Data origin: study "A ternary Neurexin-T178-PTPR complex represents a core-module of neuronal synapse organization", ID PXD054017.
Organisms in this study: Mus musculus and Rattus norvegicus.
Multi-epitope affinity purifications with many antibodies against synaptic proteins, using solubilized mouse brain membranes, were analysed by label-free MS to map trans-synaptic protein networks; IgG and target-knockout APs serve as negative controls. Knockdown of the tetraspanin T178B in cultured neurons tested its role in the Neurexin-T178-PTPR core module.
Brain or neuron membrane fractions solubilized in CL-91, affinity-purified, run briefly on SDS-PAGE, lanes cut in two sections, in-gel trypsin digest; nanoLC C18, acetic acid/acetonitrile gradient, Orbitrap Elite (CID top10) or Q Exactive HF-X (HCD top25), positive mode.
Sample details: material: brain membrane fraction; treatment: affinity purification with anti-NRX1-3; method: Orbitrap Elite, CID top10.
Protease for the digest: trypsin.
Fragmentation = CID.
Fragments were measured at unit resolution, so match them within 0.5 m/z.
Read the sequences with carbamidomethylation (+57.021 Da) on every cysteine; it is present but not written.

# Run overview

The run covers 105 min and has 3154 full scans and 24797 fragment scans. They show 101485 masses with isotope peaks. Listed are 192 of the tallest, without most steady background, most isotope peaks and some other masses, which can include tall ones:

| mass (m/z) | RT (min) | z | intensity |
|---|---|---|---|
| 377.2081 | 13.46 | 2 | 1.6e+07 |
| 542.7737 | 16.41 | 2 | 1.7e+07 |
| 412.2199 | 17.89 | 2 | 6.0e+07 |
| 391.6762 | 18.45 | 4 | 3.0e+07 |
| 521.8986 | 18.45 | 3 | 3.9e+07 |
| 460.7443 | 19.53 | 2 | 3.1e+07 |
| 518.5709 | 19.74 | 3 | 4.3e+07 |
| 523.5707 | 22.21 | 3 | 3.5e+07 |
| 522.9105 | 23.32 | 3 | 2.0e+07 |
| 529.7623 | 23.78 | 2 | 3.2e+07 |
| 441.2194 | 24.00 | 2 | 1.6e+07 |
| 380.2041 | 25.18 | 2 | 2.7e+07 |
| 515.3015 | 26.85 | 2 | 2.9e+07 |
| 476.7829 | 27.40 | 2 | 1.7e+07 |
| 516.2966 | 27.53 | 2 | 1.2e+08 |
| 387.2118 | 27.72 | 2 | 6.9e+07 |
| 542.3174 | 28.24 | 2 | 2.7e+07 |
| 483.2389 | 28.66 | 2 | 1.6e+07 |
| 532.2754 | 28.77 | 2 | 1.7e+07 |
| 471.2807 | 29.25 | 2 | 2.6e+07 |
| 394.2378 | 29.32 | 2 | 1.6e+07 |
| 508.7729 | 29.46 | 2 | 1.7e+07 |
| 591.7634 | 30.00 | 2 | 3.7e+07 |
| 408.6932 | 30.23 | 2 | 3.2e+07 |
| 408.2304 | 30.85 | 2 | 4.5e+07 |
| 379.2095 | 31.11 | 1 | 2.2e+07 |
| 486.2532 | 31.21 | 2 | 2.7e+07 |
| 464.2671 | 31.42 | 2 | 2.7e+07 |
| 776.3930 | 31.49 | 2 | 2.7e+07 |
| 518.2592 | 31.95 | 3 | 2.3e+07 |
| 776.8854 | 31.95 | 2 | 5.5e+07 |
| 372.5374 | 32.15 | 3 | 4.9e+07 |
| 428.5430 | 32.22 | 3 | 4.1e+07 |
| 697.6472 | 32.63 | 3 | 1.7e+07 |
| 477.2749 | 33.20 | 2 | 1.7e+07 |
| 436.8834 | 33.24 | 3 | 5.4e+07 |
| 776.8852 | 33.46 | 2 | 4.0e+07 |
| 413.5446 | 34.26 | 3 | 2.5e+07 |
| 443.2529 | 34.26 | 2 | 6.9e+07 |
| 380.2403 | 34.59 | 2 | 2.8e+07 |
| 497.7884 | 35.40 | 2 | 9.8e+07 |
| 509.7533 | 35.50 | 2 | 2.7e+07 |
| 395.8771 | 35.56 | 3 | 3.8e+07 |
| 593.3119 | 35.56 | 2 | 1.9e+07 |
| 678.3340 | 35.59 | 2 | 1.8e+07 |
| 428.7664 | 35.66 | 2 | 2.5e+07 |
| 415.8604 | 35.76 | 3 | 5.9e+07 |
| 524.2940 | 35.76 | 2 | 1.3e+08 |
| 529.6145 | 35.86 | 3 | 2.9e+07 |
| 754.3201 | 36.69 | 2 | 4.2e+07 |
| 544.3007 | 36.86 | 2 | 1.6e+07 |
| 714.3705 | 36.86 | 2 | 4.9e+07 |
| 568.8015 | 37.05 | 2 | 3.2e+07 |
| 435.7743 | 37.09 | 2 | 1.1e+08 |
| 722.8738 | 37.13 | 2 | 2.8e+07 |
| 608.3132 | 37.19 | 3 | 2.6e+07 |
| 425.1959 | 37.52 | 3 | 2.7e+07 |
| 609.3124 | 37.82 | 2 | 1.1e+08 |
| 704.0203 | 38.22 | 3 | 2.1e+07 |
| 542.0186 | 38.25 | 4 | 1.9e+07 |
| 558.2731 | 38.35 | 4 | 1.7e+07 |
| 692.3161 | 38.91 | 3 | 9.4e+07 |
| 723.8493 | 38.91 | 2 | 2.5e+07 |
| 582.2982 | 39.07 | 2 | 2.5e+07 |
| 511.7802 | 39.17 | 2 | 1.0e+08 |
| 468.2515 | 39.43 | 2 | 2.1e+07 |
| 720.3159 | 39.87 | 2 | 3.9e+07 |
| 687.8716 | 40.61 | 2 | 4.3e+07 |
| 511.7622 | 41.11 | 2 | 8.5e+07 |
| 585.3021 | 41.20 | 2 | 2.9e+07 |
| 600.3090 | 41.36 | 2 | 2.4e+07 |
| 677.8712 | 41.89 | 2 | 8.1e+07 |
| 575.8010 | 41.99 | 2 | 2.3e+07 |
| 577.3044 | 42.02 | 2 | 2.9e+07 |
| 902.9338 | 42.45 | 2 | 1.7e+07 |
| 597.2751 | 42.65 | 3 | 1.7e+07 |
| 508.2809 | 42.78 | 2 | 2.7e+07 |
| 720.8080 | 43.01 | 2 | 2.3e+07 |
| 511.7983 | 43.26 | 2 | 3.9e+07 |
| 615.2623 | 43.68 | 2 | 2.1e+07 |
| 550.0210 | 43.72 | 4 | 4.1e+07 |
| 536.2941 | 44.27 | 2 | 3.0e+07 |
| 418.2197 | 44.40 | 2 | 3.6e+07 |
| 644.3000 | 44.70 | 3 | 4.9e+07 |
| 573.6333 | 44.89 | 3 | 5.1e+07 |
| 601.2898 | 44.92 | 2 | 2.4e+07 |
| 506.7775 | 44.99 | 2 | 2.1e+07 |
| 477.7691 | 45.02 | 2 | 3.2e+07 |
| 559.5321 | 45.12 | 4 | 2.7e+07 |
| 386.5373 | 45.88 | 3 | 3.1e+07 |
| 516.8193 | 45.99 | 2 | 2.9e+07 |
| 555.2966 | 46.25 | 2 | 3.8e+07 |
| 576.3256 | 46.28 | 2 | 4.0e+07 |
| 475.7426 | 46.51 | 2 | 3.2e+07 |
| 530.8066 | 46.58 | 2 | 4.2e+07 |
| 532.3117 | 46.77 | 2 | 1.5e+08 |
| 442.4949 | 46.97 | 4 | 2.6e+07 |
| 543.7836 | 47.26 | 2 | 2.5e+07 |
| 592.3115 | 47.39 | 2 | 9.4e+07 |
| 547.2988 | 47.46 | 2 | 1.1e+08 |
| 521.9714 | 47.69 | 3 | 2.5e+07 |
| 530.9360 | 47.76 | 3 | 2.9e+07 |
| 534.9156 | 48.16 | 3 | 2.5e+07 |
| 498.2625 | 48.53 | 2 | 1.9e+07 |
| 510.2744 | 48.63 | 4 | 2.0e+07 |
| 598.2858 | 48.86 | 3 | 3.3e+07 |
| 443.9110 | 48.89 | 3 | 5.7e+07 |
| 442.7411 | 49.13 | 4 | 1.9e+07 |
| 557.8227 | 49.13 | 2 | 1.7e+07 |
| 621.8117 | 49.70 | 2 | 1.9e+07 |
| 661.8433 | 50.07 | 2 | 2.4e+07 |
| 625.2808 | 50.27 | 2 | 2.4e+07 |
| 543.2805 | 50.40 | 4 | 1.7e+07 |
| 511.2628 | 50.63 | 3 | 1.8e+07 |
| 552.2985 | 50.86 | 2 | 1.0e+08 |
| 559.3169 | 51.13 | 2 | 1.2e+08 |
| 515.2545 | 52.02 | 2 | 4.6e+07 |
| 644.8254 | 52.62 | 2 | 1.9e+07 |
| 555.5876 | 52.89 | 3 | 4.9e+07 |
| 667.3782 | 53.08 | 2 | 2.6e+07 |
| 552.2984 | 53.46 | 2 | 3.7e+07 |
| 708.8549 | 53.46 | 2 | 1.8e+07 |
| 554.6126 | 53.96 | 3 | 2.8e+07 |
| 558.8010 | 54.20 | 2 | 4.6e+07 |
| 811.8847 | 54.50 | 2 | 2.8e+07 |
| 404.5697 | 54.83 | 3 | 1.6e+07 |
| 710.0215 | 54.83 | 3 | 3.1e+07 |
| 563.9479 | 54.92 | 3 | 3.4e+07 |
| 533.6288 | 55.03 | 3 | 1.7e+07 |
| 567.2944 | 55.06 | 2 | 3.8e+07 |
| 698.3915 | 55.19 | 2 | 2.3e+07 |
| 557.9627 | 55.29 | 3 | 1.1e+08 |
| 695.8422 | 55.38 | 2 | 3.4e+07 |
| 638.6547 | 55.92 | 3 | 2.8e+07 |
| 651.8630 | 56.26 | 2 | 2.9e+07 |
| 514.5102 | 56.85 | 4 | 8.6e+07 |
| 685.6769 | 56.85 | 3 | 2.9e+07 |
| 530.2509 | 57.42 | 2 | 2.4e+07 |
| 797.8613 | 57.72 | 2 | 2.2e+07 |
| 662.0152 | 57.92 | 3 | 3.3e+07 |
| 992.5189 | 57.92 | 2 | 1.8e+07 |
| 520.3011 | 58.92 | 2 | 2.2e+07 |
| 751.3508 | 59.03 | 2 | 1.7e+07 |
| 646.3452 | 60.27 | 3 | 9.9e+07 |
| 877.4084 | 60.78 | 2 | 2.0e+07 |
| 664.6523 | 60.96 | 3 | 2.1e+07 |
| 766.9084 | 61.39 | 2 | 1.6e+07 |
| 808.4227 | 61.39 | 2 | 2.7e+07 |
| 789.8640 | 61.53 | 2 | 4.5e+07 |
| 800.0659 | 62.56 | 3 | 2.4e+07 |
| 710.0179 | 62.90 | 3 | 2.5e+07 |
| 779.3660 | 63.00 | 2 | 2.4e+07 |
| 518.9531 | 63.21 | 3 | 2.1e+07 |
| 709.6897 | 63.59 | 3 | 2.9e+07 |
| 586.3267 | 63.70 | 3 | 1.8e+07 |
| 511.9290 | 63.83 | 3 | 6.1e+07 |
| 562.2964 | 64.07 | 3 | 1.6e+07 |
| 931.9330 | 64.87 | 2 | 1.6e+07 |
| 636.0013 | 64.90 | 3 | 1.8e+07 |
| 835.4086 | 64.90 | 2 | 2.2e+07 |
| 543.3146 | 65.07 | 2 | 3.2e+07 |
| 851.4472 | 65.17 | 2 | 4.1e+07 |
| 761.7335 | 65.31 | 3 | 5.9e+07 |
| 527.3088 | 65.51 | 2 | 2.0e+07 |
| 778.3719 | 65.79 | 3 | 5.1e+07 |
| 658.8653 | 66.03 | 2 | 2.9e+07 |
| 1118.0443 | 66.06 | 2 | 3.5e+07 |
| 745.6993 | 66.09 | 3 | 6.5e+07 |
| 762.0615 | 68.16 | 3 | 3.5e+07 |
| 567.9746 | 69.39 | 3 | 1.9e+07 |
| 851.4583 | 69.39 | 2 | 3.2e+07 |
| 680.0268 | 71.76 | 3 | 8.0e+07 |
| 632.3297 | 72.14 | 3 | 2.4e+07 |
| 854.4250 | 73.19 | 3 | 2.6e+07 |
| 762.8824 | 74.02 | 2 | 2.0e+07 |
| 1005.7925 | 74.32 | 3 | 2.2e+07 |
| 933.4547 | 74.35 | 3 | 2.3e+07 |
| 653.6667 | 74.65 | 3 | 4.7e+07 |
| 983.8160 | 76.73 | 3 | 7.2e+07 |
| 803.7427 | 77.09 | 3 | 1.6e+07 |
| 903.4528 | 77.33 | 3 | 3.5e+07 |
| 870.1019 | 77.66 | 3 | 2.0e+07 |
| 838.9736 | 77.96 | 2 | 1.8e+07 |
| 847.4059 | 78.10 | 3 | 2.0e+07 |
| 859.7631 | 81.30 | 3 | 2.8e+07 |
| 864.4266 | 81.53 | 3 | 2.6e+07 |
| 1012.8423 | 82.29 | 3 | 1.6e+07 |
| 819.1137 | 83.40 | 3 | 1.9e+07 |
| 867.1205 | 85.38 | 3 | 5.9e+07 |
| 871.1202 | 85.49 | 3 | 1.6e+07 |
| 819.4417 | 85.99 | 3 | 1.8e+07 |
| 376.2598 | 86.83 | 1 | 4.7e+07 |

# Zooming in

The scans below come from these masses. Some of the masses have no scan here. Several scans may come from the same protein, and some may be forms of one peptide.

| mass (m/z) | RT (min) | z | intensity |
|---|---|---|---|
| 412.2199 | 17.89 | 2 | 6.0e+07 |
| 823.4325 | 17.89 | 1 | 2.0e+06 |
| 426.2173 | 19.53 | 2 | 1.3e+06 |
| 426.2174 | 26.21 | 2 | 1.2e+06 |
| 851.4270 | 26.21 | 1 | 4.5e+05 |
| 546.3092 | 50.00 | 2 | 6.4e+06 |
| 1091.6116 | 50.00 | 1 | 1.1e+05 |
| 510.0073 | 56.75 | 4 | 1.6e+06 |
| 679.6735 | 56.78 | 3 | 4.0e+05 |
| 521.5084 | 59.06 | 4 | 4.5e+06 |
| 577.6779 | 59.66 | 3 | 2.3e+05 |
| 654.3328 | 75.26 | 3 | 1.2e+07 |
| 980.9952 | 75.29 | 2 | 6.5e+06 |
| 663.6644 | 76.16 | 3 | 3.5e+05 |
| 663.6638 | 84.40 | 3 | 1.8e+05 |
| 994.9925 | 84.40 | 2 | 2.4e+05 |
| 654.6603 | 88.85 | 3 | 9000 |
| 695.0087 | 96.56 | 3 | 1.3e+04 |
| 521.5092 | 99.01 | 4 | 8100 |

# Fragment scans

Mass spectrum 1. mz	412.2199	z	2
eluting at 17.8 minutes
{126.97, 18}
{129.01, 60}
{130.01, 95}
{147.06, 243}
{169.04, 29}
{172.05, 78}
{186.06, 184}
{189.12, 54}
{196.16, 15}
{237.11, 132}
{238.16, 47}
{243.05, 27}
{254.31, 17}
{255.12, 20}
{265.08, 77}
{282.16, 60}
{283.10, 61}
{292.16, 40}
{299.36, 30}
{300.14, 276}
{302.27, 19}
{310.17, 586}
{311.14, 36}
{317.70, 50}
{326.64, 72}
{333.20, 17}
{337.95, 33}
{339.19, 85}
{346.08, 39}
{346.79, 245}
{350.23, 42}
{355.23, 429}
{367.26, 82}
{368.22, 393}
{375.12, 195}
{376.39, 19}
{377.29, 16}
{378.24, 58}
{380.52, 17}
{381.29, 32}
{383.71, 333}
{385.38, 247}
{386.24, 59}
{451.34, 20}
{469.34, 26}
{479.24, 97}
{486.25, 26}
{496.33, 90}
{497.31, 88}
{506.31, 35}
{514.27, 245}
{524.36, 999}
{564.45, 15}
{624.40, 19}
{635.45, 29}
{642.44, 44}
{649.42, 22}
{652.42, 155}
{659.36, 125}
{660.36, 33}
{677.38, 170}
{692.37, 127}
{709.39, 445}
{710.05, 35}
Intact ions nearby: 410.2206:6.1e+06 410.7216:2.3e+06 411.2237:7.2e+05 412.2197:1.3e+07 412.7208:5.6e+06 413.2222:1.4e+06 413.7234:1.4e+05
Candidates:
1) GGGQITYK	99%
Identified fragments: {"524.36": "y4", "310.17": "y2", "709.39": "y6", "355.23": "y6++", "383.71": "y7++", "300.14": "b4", "514.27": "b6", "147.06": "y1", "677.38": "b7", "652.42": "y5", "692.37": "y6-NH3", "659.36": "b7-H2O", "130.01": "y1-NH3", "496.33": "b6-H2O", "172.05": "b3", "283.10": "b4-NH3", "129.01": "y1-H2O", "282.16": "b4-H2O", "292.16": "y2-H2O", "506.31": "y4-H2O", "486.25": "a6"}

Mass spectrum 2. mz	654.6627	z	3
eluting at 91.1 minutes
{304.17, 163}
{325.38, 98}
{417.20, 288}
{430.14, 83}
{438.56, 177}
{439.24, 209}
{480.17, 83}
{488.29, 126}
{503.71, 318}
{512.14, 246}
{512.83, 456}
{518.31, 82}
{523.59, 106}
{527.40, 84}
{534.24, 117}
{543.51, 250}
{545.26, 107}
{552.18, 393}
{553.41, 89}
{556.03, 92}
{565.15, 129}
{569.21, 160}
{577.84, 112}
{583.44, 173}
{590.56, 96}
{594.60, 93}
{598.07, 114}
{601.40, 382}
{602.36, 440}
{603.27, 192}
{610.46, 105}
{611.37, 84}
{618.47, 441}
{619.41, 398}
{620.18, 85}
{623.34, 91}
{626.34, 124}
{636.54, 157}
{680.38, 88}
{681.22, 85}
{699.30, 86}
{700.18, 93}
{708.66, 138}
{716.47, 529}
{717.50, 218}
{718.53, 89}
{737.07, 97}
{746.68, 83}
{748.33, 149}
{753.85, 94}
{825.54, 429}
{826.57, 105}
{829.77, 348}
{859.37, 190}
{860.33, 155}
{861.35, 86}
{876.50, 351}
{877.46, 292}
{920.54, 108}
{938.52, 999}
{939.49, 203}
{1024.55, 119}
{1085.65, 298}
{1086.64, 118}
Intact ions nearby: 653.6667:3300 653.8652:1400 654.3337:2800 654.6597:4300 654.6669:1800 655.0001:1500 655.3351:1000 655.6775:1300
Candidates:
1) LPDLISDALFCN(+0.98)GQIER	95%
Identified fragments: {"938.52": "b9", "512.83": "y8++", "602.36": "y5", "825.54": "b8", "552.18": "b5", "876.50": "y15++", "829.77": "b15++", "1085.65": "b10", "417.20": "y3", "543.51": "b10++", "439.24": "b4", "939.49": "b9 isotope", "603.27": "y5 isotope", "859.37": "y7-H2O", "304.17": "y2", "569.21": "y9++", "1024.55": "y8", "1086.64": "b10 isotope", "545.26": "y4", "826.57": "b8 isotope", "623.34": "b11++"}

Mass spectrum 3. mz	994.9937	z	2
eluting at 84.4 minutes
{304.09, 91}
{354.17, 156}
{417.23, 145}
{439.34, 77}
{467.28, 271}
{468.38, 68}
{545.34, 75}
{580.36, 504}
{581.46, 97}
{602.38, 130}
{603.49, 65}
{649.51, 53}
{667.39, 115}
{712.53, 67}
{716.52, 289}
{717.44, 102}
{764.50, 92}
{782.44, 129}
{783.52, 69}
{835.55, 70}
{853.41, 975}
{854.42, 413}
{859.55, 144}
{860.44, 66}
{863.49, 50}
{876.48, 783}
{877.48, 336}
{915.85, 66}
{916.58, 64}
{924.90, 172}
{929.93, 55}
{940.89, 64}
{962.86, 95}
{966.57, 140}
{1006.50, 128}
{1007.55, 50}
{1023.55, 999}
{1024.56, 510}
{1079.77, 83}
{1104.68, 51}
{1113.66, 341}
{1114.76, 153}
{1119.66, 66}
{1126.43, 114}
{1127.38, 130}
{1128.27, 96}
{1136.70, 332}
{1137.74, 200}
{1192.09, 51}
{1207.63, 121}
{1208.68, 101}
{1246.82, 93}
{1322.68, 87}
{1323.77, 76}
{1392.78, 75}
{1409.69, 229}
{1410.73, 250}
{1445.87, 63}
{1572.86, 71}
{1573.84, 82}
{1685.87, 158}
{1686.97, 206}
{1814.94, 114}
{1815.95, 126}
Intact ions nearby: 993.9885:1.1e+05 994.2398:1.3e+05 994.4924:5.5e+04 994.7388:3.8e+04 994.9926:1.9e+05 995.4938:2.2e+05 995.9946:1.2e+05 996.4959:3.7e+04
Against scan 2, the neutral mass is about 27.01 Da heavier. Recurring here: scan 2's y2, y3, y4 and y5.
Candidates:
1) (+27.99)-LPDLISDALFCNGQIER	90%
Identified fragments: {"1023.55": "y8", "853.41": "b8", "876.48": "y7", "1024.56": "y8 isotope", "580.36": "b5", "854.42": "b8 isotope", "1113.66": "b10", "877.48": "y7 isotope", "1136.70": "y9", "716.52": "y6", "467.28": "b4", "1410.73": "y12 isotope", "1409.69": "y12", "1137.74": "y9 isotope", "1685.87": "b15", "354.17": "b3", "1114.76": "b10 isotope", "417.23": "y3", "966.57": "b9", "602.38": "y5", "782.44": "b7", "1006.50": "y8-NH3", "1815.95": "b16 isotope", "1207.63": "y10", "667.39": "b6", "1814.94": "b16", "717.44": "y6 isotope", "1208.68": "y10 isotope", "581.46": "b5 isotope", "764.50": "b7-H2O", "304.09": "y2", "1322.68": "y11", "1573.84": "b14 isotope", "439.34": "a4", "1323.77": "y11 isotope", "545.34": "y4", "1392.78": "y12-NH3", "1572.86": "b14", "835.55": "b8-H2O", "783.52": "b7 isotope", "468.38": "b4 isotope", "1119.66": "y9-NH3", "603.49": "y5 isotope", "649.51": "b6-H2O", "1007.55": "y8-NH3 isotope"}

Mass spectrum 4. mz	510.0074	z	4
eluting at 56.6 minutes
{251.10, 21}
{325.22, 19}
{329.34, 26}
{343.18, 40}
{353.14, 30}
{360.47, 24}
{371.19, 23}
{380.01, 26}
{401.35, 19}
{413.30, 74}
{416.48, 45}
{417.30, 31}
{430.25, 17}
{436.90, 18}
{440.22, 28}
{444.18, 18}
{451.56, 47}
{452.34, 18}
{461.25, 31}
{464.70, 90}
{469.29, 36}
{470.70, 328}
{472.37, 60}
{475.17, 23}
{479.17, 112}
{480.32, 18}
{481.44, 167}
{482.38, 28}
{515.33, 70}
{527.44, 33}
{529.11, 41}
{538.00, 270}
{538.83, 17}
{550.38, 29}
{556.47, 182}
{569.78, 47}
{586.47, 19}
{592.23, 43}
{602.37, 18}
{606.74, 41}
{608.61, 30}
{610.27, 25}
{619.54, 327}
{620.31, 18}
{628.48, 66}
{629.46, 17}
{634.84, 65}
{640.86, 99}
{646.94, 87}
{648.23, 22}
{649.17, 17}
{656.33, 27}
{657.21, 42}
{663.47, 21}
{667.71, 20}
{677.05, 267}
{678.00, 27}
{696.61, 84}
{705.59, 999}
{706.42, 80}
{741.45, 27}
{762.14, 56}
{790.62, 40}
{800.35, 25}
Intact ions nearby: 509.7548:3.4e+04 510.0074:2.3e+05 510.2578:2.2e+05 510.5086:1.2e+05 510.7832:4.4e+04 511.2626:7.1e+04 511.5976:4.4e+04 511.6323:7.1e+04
Candidates:
1) VD(-18.01)SSSGLGDYLELHIHQGK	35%
2) VDS(-18.01)SSGLGDYLELHIHQGK	25%
3) VDSS(-18.01)SGLGDYLELHIHQGK	25%
4) VDSSS(-18.01)GLGDYLELHIHQGK	5%
Localization is not certain.
Identified fragments under the best match: {"705.59": "y12++", "470.70": "y12+++", "619.54": "y10++", "538.00": "y9++", "677.05": "y11++", "556.47": "y15+++", "481.44": "y8++", "640.86": "y18-H2O+++", "646.94": "y18+++", "696.61": "y12-H2O++", "515.33": "b6", "469.29": "y4", "440.22": "b5-H2O", "800.35": "b9", "371.19": "b4"}

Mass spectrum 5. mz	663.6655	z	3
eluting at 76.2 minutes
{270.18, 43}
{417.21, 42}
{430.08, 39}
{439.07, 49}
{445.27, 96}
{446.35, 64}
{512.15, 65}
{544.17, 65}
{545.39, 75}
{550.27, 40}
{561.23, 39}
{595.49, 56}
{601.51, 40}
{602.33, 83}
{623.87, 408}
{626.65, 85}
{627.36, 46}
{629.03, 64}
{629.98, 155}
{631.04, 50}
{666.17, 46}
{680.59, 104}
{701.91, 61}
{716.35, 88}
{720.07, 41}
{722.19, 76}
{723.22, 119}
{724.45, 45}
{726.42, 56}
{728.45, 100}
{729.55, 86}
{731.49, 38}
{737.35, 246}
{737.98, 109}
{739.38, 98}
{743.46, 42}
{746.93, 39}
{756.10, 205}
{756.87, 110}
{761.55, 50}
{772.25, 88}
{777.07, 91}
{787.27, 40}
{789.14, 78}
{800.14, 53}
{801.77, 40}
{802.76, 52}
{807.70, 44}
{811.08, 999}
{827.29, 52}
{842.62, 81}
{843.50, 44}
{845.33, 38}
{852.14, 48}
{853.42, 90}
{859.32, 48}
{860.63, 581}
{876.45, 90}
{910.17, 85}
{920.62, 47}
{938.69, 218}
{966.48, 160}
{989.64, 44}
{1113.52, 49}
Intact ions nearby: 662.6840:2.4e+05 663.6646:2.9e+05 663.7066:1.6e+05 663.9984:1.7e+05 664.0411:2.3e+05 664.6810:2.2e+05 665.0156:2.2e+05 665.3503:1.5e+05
Candidates:
1) (+27.99)-LPDLISDALFCNGQIER	20%
2) LPDLIS(+27.99)DALFCNGQIER	15%
3) anything else	65%
Localization is not certain.
Identified fragments under the best match: {"966.48": "b9", "723.22": "b13++", "853.42": "b8", "716.35": "y6", "602.33": "y5", "545.39": "y4", "512.15": "y8++", "1113.52": "b10", "859.32": "y7-NH3", "417.21": "y3"}

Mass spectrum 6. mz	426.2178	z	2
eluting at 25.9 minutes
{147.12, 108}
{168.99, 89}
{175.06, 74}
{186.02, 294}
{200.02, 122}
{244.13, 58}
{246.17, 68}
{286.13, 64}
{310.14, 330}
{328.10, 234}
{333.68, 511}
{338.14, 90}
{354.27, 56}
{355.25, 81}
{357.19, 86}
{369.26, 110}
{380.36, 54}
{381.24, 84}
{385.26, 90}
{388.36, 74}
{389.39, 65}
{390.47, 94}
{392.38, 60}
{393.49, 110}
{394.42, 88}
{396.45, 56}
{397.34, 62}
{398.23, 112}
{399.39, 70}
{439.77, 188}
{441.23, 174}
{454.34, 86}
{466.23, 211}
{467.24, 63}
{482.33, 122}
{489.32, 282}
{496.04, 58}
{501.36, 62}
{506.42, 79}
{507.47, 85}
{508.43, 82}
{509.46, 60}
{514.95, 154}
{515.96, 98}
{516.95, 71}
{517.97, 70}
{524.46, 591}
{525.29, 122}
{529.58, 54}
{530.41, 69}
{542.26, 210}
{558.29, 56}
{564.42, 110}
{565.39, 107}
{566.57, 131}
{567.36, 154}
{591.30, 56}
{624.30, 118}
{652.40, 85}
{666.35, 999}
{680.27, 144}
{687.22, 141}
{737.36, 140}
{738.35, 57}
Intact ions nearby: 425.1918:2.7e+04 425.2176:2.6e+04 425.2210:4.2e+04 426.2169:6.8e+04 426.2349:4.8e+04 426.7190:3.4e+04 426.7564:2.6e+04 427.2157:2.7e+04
Candidates: no reliable match

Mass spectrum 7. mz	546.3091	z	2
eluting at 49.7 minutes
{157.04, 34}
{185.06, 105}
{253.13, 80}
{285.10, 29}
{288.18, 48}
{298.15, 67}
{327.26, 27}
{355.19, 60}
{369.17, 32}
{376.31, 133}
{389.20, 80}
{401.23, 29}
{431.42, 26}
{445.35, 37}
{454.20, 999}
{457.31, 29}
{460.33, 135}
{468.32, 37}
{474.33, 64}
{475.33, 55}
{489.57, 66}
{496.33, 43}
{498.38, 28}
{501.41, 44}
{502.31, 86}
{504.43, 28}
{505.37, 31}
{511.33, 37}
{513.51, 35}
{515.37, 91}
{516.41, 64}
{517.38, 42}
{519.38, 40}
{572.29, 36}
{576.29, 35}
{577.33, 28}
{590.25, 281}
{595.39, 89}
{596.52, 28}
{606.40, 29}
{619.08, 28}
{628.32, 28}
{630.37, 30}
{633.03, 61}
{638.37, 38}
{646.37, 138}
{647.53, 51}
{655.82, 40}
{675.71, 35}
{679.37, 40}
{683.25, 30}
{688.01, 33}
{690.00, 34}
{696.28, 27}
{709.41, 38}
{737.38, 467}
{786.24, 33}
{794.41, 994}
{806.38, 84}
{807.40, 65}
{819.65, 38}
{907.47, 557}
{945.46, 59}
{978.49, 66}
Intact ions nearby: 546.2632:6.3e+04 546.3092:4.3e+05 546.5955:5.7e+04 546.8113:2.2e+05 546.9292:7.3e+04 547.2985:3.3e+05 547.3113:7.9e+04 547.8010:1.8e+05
Candidates:
1) LAIGFS(+27.99)TVQK	90%
Identified fragments: {"454.20": "y8++", "794.41": "y7", "907.47": "y8", "737.38": "y6", "590.25": "y5", "185.06": "b2", "502.31": "b5", "298.15": "b3", "978.49": "y9", "474.33": "a5", "355.19": "b4", "945.46": "b9", "572.29": "y5-H2O", "157.04": "a2", "369.17": "y6++", "457.31": "y4-H2O", "327.26": "a4"}

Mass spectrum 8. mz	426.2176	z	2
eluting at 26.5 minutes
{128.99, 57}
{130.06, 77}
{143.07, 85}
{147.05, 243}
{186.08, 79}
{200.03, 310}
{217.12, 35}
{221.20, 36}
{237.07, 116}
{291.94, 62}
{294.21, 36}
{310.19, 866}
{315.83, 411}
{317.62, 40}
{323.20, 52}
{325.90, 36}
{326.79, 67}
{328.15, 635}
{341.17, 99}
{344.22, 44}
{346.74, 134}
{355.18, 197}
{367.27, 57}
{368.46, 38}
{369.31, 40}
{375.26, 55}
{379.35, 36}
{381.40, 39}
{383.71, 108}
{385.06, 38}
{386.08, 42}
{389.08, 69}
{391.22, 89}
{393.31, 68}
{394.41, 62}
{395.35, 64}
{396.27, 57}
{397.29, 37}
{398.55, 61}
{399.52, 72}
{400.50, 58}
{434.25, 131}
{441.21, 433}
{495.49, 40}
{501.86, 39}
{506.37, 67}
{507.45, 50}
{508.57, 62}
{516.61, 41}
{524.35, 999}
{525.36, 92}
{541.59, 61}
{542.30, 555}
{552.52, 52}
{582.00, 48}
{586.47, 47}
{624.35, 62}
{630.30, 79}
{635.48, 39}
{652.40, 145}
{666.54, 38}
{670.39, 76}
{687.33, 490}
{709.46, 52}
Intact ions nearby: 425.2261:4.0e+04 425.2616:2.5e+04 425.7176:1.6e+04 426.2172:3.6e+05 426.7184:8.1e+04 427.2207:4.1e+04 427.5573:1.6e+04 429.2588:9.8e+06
Against scan 1, the neutral mass is about 28.00 Da heavier. Shared peaks include that scan's y1, y2, y4, y5, y6, y6++ and y7++. Moved by the same mass: that scan's b3 to 200.03, b4 to 328.15, b6 to 542.30.
Candidates:
1) (+27.99)-GGGQITYK	90%
Identified fragments: {"524.35": "y4", "310.19": "y2", "328.15": "b4", "542.30": "b6", "687.33": "b7-H2O", "441.21": "b5", "200.03": "b3", "147.05": "y1", "355.18": "y6++", "652.40": "y5", "383.71": "y7++", "525.36": "y4 isotope", "143.07": "b2", "130.06": "y1-NH3", "506.37": "y4-H2O", "709.46": "y6"}

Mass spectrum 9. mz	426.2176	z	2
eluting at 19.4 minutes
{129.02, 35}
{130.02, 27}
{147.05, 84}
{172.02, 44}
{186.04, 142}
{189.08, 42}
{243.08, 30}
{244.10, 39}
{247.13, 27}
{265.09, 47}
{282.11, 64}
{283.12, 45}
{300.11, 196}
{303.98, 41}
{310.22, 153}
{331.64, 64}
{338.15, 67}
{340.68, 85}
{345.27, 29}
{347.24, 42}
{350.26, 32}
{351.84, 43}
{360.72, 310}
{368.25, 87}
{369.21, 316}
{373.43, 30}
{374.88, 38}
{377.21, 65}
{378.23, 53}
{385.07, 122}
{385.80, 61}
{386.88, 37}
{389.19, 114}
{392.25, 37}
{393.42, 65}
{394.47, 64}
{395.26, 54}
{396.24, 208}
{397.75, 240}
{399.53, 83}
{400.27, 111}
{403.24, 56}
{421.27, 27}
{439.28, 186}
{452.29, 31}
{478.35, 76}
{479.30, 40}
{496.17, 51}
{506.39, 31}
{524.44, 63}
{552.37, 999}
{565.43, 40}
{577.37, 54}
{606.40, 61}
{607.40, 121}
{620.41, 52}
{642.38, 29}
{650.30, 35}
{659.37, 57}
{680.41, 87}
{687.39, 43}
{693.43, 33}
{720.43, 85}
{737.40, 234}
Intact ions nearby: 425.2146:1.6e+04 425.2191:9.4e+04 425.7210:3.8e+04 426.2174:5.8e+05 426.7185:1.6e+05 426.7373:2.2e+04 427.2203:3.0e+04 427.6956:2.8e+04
Against scan 1, this peptide measures about 28.00 Da heavier. Recurring here: scan 1's b3, b4, y1 and y2. Moved by the same mass, divided by the ion's charge: scan 1's y4 to 552.37, y5 to 680.41, y6 to 737.40, y6++ to 369.21, y7++ to 397.75.
Candidates:
1) GGGQIT(+27.99)YK	85%
2) anything else	15%
Identified fragments: {"552.37": "y4", "369.21": "y6++", "397.75": "y7++", "737.40": "y6", "396.24": "b5-NH3", "300.11": "b4", "439.28": "y3", "310.22": "y2", "680.41": "y5", "340.68": "y5++", "720.43": "y6-NH3", "147.05": "y1", "282.11": "b4-H2O", "172.02": "b3", "687.39": "b7-H2O", "421.27": "y3-H2O"}

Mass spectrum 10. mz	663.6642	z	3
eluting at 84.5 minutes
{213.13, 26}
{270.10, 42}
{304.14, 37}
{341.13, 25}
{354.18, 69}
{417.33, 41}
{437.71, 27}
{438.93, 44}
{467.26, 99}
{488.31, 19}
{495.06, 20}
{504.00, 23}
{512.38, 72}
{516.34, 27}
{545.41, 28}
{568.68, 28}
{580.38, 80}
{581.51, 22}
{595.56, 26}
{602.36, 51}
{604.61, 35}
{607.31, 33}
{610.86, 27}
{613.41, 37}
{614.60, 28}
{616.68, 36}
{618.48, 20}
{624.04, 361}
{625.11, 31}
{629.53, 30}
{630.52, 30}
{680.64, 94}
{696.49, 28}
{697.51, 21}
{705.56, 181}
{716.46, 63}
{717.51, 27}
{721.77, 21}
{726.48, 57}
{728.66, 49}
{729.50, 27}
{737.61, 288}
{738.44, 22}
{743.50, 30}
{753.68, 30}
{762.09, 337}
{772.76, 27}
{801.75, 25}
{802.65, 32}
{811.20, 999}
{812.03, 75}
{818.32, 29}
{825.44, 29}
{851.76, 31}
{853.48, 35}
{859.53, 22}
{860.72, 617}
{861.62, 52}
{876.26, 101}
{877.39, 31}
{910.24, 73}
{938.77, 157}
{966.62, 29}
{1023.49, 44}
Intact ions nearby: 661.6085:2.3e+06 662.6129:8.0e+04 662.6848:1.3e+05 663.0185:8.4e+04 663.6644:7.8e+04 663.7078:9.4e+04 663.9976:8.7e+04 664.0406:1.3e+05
Same neutral mass as scan 3, in a different charge state and at about the same time. Shared peaks include that scan's b8, b9, y2, y3, y4, y5, y6 and y8.
Candidates:
1) (+27.99)-LPDLISDALFCNGQIER	80%
2) anything else	20%
Identified fragments: {"762.09": "y13++", "705.56": "y12++", "876.26": "y15++ or y7", "467.26": "b4", "580.38": "b5", "512.38": "y8++", "354.18": "b3", "716.46": "y6", "602.36": "y5", "1023.49": "y8", "417.33": "y3", "304.14": "y2", "853.48": "b8", "966.62": "b9", "545.41": "y4", "717.51": "y6 isotope", "581.51": "b5 isotope"}

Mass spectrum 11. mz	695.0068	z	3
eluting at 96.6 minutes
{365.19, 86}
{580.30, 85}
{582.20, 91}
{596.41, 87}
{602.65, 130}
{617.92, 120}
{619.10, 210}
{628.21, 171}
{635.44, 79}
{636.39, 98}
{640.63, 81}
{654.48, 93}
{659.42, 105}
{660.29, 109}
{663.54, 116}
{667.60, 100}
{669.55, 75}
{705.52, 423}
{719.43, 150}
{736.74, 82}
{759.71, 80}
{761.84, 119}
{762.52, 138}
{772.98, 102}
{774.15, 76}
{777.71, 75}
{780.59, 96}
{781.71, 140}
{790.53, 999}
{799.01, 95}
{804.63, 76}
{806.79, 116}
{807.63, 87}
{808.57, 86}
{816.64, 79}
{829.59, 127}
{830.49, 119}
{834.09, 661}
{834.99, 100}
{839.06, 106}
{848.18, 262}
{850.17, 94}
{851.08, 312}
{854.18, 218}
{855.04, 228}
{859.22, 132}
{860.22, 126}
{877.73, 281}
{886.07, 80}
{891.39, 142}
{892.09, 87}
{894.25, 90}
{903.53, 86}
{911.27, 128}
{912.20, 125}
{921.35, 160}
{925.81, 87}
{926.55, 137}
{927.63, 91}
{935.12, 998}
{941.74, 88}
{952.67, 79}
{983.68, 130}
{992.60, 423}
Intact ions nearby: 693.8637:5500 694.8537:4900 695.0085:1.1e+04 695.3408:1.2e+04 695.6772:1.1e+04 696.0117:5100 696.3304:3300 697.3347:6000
Candidates:
1) VDSS(+27.99)SGLGDYLELHIHQGK	45%
2) VDSSS(+27.99)GLGDYLELHIHQGK	25%
3) VDS(+27.99)SSGLGDYLELHIHQGK	20%
Localization is not certain.
Identified fragments under the best match: {"790.53": "y14++", "935.12": "y17++", "834.09": "y15++", "705.52": "y12++", "992.60": "y18++", "719.43": "y6", "891.39": "y16++", "761.84": "y13++", "582.20": "y5"}

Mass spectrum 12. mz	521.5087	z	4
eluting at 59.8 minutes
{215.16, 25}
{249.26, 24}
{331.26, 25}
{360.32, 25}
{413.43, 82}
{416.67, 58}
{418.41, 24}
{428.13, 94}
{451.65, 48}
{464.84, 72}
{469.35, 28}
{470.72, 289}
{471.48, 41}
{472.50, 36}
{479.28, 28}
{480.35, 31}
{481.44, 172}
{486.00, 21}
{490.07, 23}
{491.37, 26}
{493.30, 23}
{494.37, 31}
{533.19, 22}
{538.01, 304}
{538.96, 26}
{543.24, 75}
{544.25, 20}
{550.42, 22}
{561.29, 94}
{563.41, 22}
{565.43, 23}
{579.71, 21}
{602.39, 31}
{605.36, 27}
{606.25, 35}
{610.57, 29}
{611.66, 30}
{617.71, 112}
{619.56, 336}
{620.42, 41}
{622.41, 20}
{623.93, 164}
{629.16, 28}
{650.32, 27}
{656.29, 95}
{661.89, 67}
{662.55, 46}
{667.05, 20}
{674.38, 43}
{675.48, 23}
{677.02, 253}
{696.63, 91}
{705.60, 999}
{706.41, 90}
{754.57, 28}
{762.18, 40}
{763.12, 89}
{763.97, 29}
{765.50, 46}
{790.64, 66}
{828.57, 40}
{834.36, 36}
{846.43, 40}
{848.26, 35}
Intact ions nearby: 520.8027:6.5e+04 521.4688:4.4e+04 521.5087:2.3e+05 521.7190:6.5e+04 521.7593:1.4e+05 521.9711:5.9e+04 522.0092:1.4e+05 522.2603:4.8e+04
Candidates:
1) VDSSS(+27.99)GLGDYLELHIHQGK	45%
2) (+27.99)-VDSSSGLGDYLELHIHQGK	20%
3) VDS(+27.99)SSGLGDYLELHIHQGK	10%
4) VDSS(+27.99)SGLGDYLELHIHQGK	10%
Localization is not certain.
Identified fragments under the best match: {"705.60": "y12++", "619.56": "y10++", "538.01": "y9++", "470.72": "y12+++", "677.02": "y11++", "481.44": "y8++", "623.93": "y17+++", "656.29": "b7-H2O or y18-H2O+++", "561.29": "b6", "696.63": "y12-H2O++", "413.43": "y10+++", "674.38": "b7", "846.43": "b9", "469.35": "y4", "215.16": "b2", "675.48": "b7 isotope"}

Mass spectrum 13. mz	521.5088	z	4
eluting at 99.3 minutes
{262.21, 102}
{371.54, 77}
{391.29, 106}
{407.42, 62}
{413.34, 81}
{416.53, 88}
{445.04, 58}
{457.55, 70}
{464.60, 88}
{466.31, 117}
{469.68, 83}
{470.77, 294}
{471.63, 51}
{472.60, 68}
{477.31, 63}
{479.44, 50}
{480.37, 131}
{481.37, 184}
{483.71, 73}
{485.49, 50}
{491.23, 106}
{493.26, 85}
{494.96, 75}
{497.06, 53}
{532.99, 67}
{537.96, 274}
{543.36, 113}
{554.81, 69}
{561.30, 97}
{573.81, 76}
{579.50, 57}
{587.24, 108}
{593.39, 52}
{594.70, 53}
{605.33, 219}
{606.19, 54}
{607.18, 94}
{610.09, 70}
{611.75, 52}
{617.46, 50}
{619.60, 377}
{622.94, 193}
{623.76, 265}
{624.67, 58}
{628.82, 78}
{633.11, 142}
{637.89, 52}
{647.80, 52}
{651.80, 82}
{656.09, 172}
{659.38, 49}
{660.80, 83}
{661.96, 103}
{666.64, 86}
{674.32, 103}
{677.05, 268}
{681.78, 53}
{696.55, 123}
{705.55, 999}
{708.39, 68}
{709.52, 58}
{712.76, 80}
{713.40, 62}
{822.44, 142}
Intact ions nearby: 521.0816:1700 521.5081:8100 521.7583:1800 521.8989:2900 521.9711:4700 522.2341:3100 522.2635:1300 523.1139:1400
Candidates:
1) (+27.99)-VDSSSGLGDYLELHIHQGK	35%
2) VDSSS(+27.99)GLGDYLELHIHQGK	20%
3) VDS(+27.99)SSGLGDYLELHIHQGK	15%
4) VDSS(+27.99)SGLGDYLELHIHQGK	15%
Localization is not certain.
Identified fragments under the best match: {"705.55": "y12++", "619.60": "y10++", "470.77": "y12+++", "537.96": "y9++", "677.05": "y11++", "481.37": "y8++", "674.32": "b7", "561.30": "b6", "713.40": "b8-H2O"}

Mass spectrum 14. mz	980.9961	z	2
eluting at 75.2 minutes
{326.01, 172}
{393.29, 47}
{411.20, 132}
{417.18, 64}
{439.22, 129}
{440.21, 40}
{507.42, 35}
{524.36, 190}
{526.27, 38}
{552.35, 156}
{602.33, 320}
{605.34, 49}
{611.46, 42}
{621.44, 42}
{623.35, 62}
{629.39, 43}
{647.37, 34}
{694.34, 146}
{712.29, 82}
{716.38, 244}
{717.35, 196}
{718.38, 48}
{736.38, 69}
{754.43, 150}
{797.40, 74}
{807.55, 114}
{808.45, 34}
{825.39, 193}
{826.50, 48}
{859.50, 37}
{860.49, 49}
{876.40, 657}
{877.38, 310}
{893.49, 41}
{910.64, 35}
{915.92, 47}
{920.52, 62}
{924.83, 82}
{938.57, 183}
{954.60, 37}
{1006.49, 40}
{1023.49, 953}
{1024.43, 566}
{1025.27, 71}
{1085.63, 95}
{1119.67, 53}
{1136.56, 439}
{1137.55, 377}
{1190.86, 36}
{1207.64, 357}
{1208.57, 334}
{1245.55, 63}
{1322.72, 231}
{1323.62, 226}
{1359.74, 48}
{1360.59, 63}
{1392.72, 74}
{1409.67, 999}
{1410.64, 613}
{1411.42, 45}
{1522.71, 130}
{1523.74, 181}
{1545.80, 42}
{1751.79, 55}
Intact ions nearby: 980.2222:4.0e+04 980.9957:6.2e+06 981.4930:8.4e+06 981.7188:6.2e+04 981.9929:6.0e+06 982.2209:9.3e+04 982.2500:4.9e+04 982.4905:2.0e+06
Relative to scan 2, this peptide measures about 0.99 Da lighter. Recurring here: scan 2's b4, b5, b8, b9, b10, y3 and y5.
Candidates:
1) LPDLISDALFCNGQIER	99%
Identified fragments: {"1409.67": "y12", "1023.49": "y8", "876.40": "y7", "1410.64": "y12 isotope", "1024.43": "y8 isotope", "1136.56": "y9", "1137.55": "y9 isotope", "1207.64": "y10", "1208.57": "y10 isotope", "602.33": "y5", "877.38": "y7 isotope", "716.38": "y6", "1322.72": "y11", "1323.62": "y11 isotope", "825.39": "b8", "524.36": "a5", "938.57": "b9", "326.01": "b3", "552.35": "b5", "754.43": "b7", "411.20": "a4", "1522.71": "y13", "439.22": "b4", "807.55": "b8-H2O", "1085.63": "b10", "924.83": "y16++", "797.40": "a8", "1392.72": "y12-NH3", "736.38": "b7-H2O", "417.18": "y3", "1245.55": "b11", "920.52": "b9-H2O", "1119.67": "y9-NH3", "1359.74": "b12", "826.50": "b8 isotope", "611.46": "a6", "621.44": "b6-H2O", "440.21": "b4 isotope", "1006.49": "y8-NH3", "859.50": "y7-NH3", "910.64": "a9"}

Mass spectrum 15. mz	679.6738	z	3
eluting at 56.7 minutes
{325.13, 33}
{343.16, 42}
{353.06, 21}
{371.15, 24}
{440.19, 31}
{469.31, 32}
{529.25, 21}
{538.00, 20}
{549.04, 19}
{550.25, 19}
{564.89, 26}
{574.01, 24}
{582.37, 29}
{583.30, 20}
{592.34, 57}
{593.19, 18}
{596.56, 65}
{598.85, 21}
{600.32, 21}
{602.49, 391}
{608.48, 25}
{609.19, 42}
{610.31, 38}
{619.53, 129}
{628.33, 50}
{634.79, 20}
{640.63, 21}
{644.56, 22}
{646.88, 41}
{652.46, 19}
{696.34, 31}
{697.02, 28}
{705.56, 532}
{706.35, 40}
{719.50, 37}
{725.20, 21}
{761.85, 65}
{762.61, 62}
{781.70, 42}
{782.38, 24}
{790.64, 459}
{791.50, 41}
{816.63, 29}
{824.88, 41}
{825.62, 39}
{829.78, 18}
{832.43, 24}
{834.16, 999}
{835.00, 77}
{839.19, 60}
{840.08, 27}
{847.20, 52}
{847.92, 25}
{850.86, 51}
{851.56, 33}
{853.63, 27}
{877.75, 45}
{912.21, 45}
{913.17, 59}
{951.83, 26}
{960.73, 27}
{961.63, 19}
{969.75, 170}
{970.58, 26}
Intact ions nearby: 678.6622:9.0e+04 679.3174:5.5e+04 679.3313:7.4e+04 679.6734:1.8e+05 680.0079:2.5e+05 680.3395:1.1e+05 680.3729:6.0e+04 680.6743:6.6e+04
Candidates:
1) VDS(-18.01)SSGLGDYLELHIHQGK	50%
2) VD(-18.01)SSSGLGDYLELHIHQGK	15%
3) VDSS(-18.01)SGLGDYLELHIHQGK	15%
4) VDSSS(-18.01)GLGDYLELHIHQGK	5%
Localization is not certain.
Identified fragments under the best match: {"834.16": "y15++", "705.56": "y12++", "790.64": "y14++", "969.75": "y18++", "619.53": "y10++", "628.33": "b7", "469.31": "y4", "582.37": "y5", "371.15": "b4", "832.43": "y7"}

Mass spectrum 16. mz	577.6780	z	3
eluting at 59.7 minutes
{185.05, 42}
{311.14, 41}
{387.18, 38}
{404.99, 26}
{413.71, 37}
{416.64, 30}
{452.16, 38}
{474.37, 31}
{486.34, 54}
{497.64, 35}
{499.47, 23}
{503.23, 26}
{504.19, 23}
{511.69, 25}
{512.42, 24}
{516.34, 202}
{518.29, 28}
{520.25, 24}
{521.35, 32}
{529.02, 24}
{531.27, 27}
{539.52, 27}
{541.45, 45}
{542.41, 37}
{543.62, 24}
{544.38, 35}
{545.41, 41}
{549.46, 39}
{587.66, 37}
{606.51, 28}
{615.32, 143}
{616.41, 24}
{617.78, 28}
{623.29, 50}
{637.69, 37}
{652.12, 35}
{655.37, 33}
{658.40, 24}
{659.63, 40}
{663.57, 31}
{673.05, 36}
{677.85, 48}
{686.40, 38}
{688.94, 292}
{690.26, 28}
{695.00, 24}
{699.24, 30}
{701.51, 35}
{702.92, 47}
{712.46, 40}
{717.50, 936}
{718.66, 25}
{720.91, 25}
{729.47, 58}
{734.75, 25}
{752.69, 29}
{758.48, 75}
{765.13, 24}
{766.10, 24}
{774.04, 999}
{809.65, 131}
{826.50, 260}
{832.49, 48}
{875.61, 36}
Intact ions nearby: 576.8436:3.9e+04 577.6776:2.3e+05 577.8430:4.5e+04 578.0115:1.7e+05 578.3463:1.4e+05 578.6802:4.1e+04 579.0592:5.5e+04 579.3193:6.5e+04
Relative to scan 7, this peptide measures about 639.41 Da heavier. The peaks in common include scan 7's b2. Moved by the same mass, divided by the ion's charge: scan 7's y6++ to 688.94 (y12++ here), y8++ to 774.04 (y14++ here).
Candidates:
1) LAIGFSTVQKEAVLVR	99%
Identified fragments: {"774.04": "y14++", "717.50": "y13++", "688.94": "y12++", "516.34": "y14+++", "615.32": "y11++", "809.65": "y15++", "486.34": "y4", "185.05": "b2", "686.40": "y6", "387.18": "y3", "690.26": "b7"}

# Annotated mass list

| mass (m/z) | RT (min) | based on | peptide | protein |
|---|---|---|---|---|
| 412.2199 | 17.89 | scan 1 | GGGQITYK | Nrxn1 |
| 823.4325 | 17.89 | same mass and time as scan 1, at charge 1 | GGGQITYK | Nrxn1 |
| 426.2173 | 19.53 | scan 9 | GGGQIT(+27.99)YK | Nrxn1 |
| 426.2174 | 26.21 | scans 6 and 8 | (+27.99)-GGGQITYK | Nrxn1 |
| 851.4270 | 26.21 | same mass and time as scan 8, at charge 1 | (+27.99)-GGGQITYK | Nrxn1 |
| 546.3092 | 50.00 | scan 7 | LAIGFS(+27.99)TVQK | Nrxn1 |
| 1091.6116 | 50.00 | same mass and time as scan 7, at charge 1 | LAIGFS(+27.99)TVQK | Nrxn1 |
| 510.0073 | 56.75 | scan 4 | VD(-18.01)SSSGLGDYLELHIHQGK (site uncertain) | Nrxn1 |
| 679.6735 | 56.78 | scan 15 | VDS(-18.01)SSGLGDYLELHIHQGK (site uncertain) | Nrxn1 |
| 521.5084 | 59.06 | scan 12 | VDSSS(+27.99)GLGDYLELHIHQGK (site uncertain) | Nrxn1 |
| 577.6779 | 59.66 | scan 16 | LAIGFSTVQKEAVLVR | Nrxn1 |
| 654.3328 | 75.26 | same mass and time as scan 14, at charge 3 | LPDLISDALFCNGQIER | Nrxn1 |
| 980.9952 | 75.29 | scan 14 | LPDLISDALFCNGQIER | Nrxn1 |
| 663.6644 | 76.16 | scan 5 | (+27.99)-LPDLISDALFCNGQIER (only a guess) | Nrxn1, if the peptide is right |
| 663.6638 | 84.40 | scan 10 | (+27.99)-LPDLISDALFCNGQIER (uncertain) | Nrxn1, if the peptide is right |
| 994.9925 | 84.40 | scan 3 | (+27.99)-LPDLISDALFCNGQIER | Nrxn1 |
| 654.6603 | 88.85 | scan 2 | LPDLISDALFCN(+0.98)GQIER | Nrxn1 |
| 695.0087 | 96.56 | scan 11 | VDSS(+27.99)SGLGDYLELHIHQGK (site uncertain) | Nrxn1 |
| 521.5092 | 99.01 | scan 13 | (+27.99)-VDSSSGLGDYLELHIHQGK (site uncertain) | Nrxn1 |

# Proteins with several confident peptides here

- Scans 1, 2, 3, 4, 7, 8, 9, 11, 12, 13, 14, 15 and 16: 5 peptides of Neurexin-1 (Nrxn1, Q9CS84). These scans cover residues 1069-1085, 1138-1145 and 1159-1193 of its 1514 residues. Scans 5 and 10 may belong here too.